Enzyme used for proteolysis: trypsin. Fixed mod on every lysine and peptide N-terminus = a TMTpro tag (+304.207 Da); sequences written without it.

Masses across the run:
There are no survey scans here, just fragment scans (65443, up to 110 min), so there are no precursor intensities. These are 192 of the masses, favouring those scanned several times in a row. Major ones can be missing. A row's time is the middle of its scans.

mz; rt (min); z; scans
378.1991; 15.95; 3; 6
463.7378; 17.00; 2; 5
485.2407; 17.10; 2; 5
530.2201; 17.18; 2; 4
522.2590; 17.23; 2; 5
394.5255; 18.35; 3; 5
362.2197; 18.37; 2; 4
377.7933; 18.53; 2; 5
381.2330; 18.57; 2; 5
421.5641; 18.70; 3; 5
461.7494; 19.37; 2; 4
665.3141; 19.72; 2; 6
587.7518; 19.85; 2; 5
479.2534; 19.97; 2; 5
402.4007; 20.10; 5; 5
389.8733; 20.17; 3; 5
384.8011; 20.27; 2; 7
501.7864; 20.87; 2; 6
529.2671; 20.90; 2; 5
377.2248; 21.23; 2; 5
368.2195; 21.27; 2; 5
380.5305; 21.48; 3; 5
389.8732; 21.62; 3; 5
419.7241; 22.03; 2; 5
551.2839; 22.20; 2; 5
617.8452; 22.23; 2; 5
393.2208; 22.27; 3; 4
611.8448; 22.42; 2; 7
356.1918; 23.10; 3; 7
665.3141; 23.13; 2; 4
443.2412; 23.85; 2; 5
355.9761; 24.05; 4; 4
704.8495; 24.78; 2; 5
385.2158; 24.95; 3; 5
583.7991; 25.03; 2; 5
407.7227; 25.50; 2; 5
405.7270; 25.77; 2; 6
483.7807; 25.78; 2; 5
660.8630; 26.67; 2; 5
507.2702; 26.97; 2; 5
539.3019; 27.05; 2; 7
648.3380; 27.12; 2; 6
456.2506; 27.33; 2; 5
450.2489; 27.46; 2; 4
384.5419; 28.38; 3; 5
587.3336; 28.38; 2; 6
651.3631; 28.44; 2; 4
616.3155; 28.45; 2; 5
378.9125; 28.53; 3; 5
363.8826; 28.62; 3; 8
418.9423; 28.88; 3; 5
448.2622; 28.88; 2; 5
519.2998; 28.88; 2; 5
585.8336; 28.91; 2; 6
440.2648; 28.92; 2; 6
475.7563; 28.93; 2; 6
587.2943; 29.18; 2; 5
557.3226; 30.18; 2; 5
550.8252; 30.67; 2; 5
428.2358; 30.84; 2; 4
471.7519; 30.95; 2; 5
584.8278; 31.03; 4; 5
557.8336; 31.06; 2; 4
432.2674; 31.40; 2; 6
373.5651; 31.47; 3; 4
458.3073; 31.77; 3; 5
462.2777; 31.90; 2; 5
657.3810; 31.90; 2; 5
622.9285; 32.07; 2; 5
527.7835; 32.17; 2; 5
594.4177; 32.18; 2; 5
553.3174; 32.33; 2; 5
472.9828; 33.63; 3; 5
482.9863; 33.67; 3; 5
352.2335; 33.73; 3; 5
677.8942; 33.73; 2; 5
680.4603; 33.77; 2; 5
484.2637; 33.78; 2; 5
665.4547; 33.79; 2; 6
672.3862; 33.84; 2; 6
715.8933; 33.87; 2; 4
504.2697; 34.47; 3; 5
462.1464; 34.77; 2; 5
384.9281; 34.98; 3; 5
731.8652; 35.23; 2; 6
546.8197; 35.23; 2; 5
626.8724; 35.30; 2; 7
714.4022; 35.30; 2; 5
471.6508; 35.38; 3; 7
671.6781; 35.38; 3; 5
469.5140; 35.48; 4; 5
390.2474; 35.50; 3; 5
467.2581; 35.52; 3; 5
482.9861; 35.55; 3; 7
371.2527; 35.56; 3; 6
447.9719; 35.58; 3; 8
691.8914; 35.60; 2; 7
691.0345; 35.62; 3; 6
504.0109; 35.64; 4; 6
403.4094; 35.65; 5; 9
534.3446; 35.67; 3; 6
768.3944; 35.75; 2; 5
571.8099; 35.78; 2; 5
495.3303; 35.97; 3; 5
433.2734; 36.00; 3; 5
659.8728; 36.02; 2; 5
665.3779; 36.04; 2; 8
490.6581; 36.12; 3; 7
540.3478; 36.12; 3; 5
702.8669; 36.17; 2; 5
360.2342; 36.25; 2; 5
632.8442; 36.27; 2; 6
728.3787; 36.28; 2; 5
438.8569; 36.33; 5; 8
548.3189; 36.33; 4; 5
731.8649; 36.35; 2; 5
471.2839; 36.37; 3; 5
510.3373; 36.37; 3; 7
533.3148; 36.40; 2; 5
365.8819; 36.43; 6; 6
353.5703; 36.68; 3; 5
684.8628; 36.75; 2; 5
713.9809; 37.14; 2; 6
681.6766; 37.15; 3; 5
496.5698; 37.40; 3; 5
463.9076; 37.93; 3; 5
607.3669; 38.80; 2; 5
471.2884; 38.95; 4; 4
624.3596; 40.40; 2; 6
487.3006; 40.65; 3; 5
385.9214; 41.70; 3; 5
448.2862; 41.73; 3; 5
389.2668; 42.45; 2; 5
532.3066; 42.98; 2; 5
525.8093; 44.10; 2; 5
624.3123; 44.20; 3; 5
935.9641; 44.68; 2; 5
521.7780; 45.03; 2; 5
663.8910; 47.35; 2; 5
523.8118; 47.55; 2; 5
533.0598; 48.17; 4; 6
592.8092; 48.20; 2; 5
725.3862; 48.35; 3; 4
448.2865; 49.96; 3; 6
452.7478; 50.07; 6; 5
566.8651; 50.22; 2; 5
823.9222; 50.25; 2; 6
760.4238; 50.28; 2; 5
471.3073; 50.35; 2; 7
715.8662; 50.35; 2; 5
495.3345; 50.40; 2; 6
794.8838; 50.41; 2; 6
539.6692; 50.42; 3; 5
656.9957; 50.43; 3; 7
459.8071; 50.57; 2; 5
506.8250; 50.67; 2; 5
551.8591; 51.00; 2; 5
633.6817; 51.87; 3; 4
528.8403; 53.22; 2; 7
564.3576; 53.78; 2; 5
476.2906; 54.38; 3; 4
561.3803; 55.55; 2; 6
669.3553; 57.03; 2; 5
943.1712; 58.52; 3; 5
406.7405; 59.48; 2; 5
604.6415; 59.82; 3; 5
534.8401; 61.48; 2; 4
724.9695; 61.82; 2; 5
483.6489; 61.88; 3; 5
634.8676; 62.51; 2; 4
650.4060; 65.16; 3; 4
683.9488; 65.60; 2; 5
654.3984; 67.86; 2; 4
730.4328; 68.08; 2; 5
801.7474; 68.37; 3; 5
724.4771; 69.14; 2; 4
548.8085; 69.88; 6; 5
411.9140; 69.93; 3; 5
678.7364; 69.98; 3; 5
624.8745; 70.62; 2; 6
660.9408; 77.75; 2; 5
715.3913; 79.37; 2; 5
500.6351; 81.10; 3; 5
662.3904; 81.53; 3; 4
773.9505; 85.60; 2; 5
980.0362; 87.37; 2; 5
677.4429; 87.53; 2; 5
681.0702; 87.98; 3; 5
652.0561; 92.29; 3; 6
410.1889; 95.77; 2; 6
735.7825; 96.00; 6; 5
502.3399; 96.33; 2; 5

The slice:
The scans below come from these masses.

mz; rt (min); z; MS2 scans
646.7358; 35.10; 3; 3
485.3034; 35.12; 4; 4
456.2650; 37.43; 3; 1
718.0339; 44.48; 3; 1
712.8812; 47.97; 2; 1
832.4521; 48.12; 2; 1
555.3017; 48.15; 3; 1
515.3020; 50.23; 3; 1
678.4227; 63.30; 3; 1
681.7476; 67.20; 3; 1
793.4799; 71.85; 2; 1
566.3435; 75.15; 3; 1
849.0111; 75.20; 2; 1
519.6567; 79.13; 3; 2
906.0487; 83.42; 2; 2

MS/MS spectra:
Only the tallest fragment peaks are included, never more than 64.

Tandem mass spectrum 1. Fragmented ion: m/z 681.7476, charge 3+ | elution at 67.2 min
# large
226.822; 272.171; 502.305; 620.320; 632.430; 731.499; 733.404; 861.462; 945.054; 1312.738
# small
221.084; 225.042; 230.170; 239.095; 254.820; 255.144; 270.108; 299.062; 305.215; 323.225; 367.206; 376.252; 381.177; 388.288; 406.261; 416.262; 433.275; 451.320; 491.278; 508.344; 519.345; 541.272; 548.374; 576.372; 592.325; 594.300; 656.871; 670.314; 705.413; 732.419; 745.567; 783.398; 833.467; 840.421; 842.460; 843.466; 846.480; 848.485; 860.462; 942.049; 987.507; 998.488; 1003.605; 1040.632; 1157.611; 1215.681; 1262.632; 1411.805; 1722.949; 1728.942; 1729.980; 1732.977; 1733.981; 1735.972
Candidates:
1. TLIVPPDAPMRPK	confident
Fragment assignments: y1 (451.320), y2 (548.374), y6 (1003.605), y6++ (502.305), y8 (1215.681), y9 (1312.738), y9++ (656.871), y10 (1411.805), b1 (406.261), b2 (519.345), b3 (632.430), b4 (731.499), b7 (1040.632), internal PPDA (381.177), cleaved tag (305.215)

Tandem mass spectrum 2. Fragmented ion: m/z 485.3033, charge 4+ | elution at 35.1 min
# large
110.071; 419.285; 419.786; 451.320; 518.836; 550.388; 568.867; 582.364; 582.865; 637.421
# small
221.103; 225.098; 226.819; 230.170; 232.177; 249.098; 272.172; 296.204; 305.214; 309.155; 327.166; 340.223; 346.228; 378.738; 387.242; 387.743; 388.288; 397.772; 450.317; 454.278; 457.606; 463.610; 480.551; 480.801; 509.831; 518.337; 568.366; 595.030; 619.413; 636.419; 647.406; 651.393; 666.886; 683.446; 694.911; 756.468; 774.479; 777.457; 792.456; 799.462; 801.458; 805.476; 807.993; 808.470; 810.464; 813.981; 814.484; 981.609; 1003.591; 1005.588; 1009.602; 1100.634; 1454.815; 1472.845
Candidates:
1. TKPTQHSVK	confident
Fragment assignments: y1 (451.320), y2 (550.388), y3 (637.421), y4 (774.479), y4++ (387.743), y6 (1003.591), y7 (1100.634), b2++ (419.786), b4++ (518.836), b5++ (582.865), b6++ (651.393), b7++ (694.911), b7+++ (463.610), y3-H2O (619.413), y4-H2O (756.468), y4-H2O++ (378.738), b4-H2O++ (509.831), p-H2O++++ (480.801), internal HS (225.098), internal PTQ-H2O (309.155), internal PTQ (327.166), imm(H) (110.071), cleaved tag (305.214)

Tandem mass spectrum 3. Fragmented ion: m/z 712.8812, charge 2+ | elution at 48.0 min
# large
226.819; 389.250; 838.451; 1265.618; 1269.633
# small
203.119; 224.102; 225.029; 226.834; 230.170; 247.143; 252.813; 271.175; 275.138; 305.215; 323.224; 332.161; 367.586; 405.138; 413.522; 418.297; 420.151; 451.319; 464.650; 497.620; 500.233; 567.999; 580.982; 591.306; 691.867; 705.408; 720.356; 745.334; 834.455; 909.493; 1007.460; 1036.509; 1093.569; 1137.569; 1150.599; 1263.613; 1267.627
Candidates:
1. LTGEESDTLR	confident
Fragment assignments: y3 (389.250), y5 (591.306), y6 (720.356), y9 (1007.460), b1 (418.297), b4 (705.408), b5 (834.455), b7 (1036.509), b8 (1137.569), y2-NH3 (271.175), cleaved tag (305.215)

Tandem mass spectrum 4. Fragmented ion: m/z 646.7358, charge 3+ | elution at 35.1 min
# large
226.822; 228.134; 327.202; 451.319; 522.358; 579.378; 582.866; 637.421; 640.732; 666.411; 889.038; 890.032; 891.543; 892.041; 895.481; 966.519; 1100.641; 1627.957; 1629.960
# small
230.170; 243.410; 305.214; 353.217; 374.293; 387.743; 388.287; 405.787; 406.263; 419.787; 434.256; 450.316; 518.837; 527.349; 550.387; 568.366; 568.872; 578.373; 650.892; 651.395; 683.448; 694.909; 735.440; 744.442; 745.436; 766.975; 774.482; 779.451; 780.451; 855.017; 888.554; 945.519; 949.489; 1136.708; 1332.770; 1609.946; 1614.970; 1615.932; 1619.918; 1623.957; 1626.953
Same neutral mass as scan 2, in a different charge state and at about the same time. Shared peaks include scan 2's b6++, b7++, y1, y2, y3, y4, y4++ and y7.
Candidates:
1. TKPTQHSVK	confident
Fragment assignments: y1 (451.319), y2 (550.387), y3 (637.421), y4 (774.482), y4++ (387.743), y7 (1100.641), y8++ (766.975), b1 (406.263), b2++ (419.787), b4++ (518.837), b5++ (582.866), b6++ (651.395), b7++ (694.909), b8++ (744.442), b8-H2O++ (735.440), p-H2O+++ (640.732), cleaved tag (305.214)

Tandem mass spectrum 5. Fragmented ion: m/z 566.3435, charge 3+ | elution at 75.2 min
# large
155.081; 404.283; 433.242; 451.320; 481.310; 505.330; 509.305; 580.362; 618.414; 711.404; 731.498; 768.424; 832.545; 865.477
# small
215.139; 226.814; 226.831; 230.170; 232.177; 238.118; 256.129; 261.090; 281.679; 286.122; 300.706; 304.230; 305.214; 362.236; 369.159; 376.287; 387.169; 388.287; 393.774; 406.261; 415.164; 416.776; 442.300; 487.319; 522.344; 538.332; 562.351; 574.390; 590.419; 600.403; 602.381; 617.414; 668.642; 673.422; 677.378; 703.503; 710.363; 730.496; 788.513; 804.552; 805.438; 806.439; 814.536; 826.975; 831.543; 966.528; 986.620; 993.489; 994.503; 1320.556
Candidates:
1. VTLLTPGMEK	confident
Fragment assignments: y1 (451.320), y2 (580.362), y3 (711.404), y4 (768.424), y5 (865.477), y5++ (433.242), y6 (966.528), b1 (404.283), b2 (505.330), b3 (618.414), b4 (731.498), b5 (832.545), b7 (986.620), y2-H2O (562.351), y2-H2O++ (281.679), b2-H2O (487.319), b3-H2O (600.403), b5-H2O (814.536), a1 (376.287), a3 (590.419), a4 (703.503), a5 (804.552), internal PG (155.081), internal TL (215.139), internal TPG-H2O (238.118), internal TPG (256.129), internal ME (261.090), internal PGM (286.122), internal TPGM (387.169), internal PGME (415.164), cleaved tag (305.214)

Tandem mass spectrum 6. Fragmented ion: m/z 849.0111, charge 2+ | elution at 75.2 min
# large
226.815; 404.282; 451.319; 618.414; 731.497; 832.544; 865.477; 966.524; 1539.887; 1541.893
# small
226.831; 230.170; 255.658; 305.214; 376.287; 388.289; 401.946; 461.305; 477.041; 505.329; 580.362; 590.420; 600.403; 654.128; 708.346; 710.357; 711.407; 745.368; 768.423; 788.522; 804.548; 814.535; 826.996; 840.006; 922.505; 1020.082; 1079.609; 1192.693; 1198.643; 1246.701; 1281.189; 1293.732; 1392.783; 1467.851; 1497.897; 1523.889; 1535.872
Same neutral mass as scan 5, in a different charge state and at about the same time. Recurring here: that scan's b4, b5, y1, y2, y3, y4, y5 and y6.
Candidates:
1. VTLLTPGMEK	confident
Fragment assignments: y1 (451.319), y2 (580.362), y3 (711.407), y4 (768.423), y5 (865.477), y6 (966.524), y7 (1079.609), y8 (1192.693), y9 (1293.732), b1 (404.282), b2 (505.329), b3 (618.414), b4 (731.497), b5 (832.544), b9 (1246.701), b3-H2O (600.403), b5-H2O (814.535), a1 (376.287), a3 (590.420), a5 (804.548), p-H2O++ (840.006), cleaved tag (305.214)

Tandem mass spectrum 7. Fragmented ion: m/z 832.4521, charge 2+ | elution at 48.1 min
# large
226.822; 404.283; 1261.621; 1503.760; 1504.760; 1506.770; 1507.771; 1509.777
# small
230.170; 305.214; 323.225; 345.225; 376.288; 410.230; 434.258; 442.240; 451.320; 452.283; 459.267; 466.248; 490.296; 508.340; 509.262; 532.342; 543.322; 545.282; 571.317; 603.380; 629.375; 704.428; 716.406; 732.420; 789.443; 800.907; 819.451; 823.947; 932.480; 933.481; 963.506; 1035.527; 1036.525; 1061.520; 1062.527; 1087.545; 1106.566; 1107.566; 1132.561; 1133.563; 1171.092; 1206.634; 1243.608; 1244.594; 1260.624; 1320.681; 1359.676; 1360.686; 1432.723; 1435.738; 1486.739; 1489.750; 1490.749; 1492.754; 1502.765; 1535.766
Candidates:
1. VQAESESAVNIGR	confident
Fragment assignments: y3 (345.225), y4 (459.267), y6 (629.375), y7 (716.406), y9 (932.480), y10 (1061.520), y11 (1132.561), y12 (1260.624), b1 (404.283), b2 (532.342), b3 (603.380), b4 (732.420), b5 (819.451), b7 (1035.527), b8 (1106.566), y4-NH3 (442.240), a1 (376.288), a4 (704.428), cleaved tag (305.214), y9 isotope (933.481), b7 isotope (1036.525), y10 isotope (1062.527)

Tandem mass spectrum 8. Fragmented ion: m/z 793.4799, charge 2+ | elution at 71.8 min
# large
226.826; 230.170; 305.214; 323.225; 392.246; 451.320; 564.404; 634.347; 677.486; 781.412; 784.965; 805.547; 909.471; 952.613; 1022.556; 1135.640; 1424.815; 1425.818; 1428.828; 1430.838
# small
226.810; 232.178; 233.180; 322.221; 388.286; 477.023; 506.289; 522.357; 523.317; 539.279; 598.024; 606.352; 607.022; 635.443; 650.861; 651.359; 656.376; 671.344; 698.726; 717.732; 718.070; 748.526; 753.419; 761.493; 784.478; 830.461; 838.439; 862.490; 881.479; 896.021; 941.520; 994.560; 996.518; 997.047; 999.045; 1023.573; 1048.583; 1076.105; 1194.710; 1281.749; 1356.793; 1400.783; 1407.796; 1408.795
Candidates:
1. SNQFGALLK	confident
Fragment assignments: y1 (451.320), y2 (564.404), y3 (677.486), y4 (748.526), y5 (805.547), y6 (952.613), y8 (1194.710), b1 (392.246), b2 (506.289), b3 (634.347), b4 (781.412), b5 (838.439), b6 (909.471), b7 (1022.556), b8 (1135.640), a3 (606.352), a4 (753.419), a6 (881.479), a7 (994.560), p-H2O++ (784.478), p-NH3++ (784.965), cleaved tag (305.214)

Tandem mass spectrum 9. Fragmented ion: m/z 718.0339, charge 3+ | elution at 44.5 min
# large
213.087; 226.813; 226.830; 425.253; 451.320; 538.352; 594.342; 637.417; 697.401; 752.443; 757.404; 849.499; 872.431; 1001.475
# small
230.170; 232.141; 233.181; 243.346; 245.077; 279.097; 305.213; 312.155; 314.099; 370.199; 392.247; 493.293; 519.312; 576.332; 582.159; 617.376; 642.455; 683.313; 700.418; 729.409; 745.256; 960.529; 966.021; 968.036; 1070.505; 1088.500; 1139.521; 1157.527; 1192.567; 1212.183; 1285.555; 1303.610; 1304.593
Candidates:
1. STTYDESSQPDVSK	confident
Fragment assignments: y1 (451.320), y2 (538.352), y3 (637.417), y4 (752.443), y5 (849.499), y5++ (425.253), b1 (392.247), b2 (493.293), b3 (594.342), b4 (757.404), b5 (872.431), b6 (1001.475), b7 (1088.500), y6-NH3 (960.529), b3-H2O (576.332), b8-H2O (1157.527), a4 (729.409), internal PD (213.087), internal DE (245.077), internal YD (279.097), internal PDV (312.155), cleaved tag (305.213)

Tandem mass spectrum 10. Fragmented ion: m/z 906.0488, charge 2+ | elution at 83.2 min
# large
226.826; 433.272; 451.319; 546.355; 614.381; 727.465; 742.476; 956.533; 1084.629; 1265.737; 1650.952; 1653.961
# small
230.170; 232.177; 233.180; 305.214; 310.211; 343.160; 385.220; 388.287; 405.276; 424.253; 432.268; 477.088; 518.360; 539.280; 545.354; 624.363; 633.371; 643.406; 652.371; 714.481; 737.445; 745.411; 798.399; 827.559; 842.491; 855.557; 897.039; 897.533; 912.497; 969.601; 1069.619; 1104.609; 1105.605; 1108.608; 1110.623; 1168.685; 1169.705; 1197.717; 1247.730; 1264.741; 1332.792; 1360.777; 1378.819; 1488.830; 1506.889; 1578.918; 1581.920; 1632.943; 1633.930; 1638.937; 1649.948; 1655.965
Candidates:
1. QLPVLNDLYK	confident
Fragment assignments: y1 (451.319), y2 (614.381), y3 (727.465), y4 (842.491), y5 (956.533), y6 (1069.619), y7 (1168.685), y8 (1265.737), y8++ (633.371), y9 (1378.819), b1 (433.272), b2 (546.355), b3 (643.406), b4 (742.476), b5 (855.557), b6 (969.601), b7 (1084.629), b8 (1197.717), b9 (1360.777), y8-H2O (1247.730), y8-H2O++ (624.363), a1 (405.276), a2 (518.360), a4 (714.481), a5 (827.559), p-H2O++ (897.039), p-NH3++ (897.533), internal LPV (310.211), internal LND (343.160), internal PVLN (424.253), internal PVLND (539.280), cleaved tag (305.214)

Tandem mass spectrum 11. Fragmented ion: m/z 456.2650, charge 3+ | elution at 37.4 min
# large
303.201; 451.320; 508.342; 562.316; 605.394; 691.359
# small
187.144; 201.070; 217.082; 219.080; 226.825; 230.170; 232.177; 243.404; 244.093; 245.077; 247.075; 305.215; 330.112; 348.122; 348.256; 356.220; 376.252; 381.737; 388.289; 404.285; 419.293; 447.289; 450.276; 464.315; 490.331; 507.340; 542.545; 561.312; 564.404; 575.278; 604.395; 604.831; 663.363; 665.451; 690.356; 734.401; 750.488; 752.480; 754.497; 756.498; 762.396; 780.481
Candidates:
1. AADEAPGK	confident
Fragment assignments: y1 (451.320), y2 (508.342), y3 (605.394), y3++ (303.201), b1 (376.252), b2 (447.289), b3 (562.316), b4 (691.359), b5 (762.396), y2-H2O (490.331), a1 (348.256), a2 (419.293), a4 (663.363), a5 (734.401), internal DE-CO (217.082), internal DE (245.077), cleaved tag (305.215)

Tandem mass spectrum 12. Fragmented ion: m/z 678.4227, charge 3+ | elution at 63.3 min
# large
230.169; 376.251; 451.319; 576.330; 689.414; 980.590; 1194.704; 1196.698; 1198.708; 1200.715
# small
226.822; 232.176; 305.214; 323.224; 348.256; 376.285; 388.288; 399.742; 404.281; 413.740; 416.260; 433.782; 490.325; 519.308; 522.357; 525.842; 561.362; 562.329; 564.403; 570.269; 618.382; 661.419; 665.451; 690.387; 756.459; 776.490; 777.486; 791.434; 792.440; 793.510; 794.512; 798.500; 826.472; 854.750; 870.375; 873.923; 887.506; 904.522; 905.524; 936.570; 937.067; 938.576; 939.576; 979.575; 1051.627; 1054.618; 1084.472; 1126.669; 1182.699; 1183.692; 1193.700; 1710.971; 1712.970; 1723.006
Candidates:
1. KELAANYLAK	fairly confident
Fragment assignments: y1 (451.319), y2 (522.357), y4 (798.500), y7 (1054.618), b2++ (433.782), b3++ (490.325), b4++ (525.842), b5++ (561.362), b6++ (618.382), b8++ (756.459), cleaved tag (305.214)

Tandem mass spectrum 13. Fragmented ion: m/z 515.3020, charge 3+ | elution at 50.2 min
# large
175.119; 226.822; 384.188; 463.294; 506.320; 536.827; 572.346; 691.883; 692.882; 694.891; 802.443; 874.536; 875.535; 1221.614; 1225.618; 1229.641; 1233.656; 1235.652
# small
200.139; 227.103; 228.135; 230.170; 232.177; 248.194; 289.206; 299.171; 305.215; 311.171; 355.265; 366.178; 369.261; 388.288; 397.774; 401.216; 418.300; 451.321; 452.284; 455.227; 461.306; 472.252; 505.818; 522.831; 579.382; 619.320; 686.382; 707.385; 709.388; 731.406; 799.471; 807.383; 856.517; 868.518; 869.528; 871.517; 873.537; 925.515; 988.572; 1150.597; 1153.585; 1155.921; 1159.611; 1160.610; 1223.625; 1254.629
Candidates:
1. KGMFAPER	confident
Fragment assignments: y1 (175.119), y3 (401.216), y4 (472.252), y5 (619.320), y7 (807.383), b1++ (369.261), b2++ (397.774), b3++ (463.294), b4++ (536.827), b5++ (572.346), y3-NH3 (384.188), y4-NH3 (455.227), cleaved tag (305.215)

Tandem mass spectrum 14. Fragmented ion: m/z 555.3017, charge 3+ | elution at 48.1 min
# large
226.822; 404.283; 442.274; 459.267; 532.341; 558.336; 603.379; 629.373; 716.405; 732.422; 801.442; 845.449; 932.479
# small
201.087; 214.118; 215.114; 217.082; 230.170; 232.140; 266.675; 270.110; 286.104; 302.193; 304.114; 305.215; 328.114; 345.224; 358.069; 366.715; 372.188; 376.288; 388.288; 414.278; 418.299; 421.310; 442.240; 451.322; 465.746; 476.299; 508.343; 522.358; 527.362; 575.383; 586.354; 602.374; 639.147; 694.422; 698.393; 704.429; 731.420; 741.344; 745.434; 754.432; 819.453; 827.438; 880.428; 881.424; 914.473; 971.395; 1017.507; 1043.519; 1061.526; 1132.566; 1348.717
The same neutral mass as scan 7, in a different charge state and at about the same time. The peaks in common include scan 7's b5, y3, y4, y6, y7, y9, y10 and y11.
Candidates:
1. VQAESESAVNIGR	confident
Fragment assignments: y2 (232.140), y3 (345.224), y4 (459.267), y5 (558.336), y6 (629.373), y7 (716.405), y8 (845.449), y9 (932.479), y10 (1061.526), y11 (1132.566), b1 (404.283), b2 (532.341), b3 (603.379), b4 (732.422), b5 (819.453), y2-NH3 (215.114), y4-NH3 (442.240), y7-H2O (698.393), y8-H2O (827.438), y9-H2O (914.473), y10-H2O (1043.519), b3-NH3 (586.354), b5-H2O (801.442), a1 (376.288), a3 (575.383), a4 (704.429), internal AE (201.087), internal VN (214.118), internal ES (217.082), internal SES-H2O (286.104), internal SES (304.114), internal SAVN (372.188), cleaved tag (305.215)

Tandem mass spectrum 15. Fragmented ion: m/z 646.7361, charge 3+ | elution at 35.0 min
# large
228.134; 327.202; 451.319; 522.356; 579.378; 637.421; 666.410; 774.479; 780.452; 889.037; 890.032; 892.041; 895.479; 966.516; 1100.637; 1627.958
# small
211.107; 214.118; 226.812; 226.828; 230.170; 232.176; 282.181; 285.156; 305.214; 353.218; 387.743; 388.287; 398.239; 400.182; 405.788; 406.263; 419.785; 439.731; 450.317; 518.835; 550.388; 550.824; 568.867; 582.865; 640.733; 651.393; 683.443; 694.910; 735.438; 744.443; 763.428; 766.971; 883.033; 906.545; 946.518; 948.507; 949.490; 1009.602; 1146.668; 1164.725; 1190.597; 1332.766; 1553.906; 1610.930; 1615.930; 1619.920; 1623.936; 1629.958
Same precursor as scan 4 and at about the same time. The peaks in common include that scan's b8++, y1, y2, y3, y4, y4++, y7 and y8++.
Candidates:
1. TKPTQHSVK	confident
Fragment assignments: y1 (451.319), y2 (550.388), y3 (637.421), y4 (774.479), y4++ (387.743), y7 (1100.637), y7++ (550.824), y8++ (766.971), b1 (406.263), b2++ (419.785), b4++ (518.835), b5 (1164.725), b5++ (582.865), b6++ (651.393), b7++ (694.910), b8++ (744.443), b8-H2O++ (735.438), p-H2O+++ (640.733), cleaved tag (305.214)

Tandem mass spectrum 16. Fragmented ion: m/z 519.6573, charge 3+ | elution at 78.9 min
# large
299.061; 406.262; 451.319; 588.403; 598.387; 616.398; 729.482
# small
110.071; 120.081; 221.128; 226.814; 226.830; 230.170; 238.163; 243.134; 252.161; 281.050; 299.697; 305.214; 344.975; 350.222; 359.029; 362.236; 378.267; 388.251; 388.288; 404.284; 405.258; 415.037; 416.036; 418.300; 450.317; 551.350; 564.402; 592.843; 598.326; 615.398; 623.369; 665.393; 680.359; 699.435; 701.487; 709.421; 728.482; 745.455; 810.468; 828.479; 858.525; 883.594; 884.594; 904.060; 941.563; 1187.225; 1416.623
Candidates:
1. TPLLETFK	confident
Fragment assignments: y1 (451.319), y2 (598.387), y2++ (299.697), y3 (699.435), y3++ (350.222), y4 (828.479), y5 (941.563), b1 (406.262), b3 (616.398), b4 (729.482), b5 (858.525), y4-H2O (810.468), a1 (378.267), a3 (588.403), a4 (701.487), internal LE (243.134), imm(F) (120.081), cleaved tag (305.214)

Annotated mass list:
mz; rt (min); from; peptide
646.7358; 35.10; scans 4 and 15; TKPTQHSVK
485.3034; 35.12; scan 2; TKPTQHSVK
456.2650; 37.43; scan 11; AADEAPGK
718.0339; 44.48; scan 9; STTYDESSQPDVSK
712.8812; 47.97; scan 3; LTGEESDTLR
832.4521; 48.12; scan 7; VQAESESAVNIGR
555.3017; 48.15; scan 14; VQAESESAVNIGR
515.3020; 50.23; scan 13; KGMFAPER
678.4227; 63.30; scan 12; KELAANYLAK
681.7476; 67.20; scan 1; TLIVPPDAPMRPK
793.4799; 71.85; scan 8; SNQFGALLK
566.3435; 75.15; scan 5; VTLLTPGMEK
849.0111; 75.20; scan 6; VTLLTPGMEK
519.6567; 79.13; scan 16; TPLLETFK
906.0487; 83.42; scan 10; QLPVLNDLYK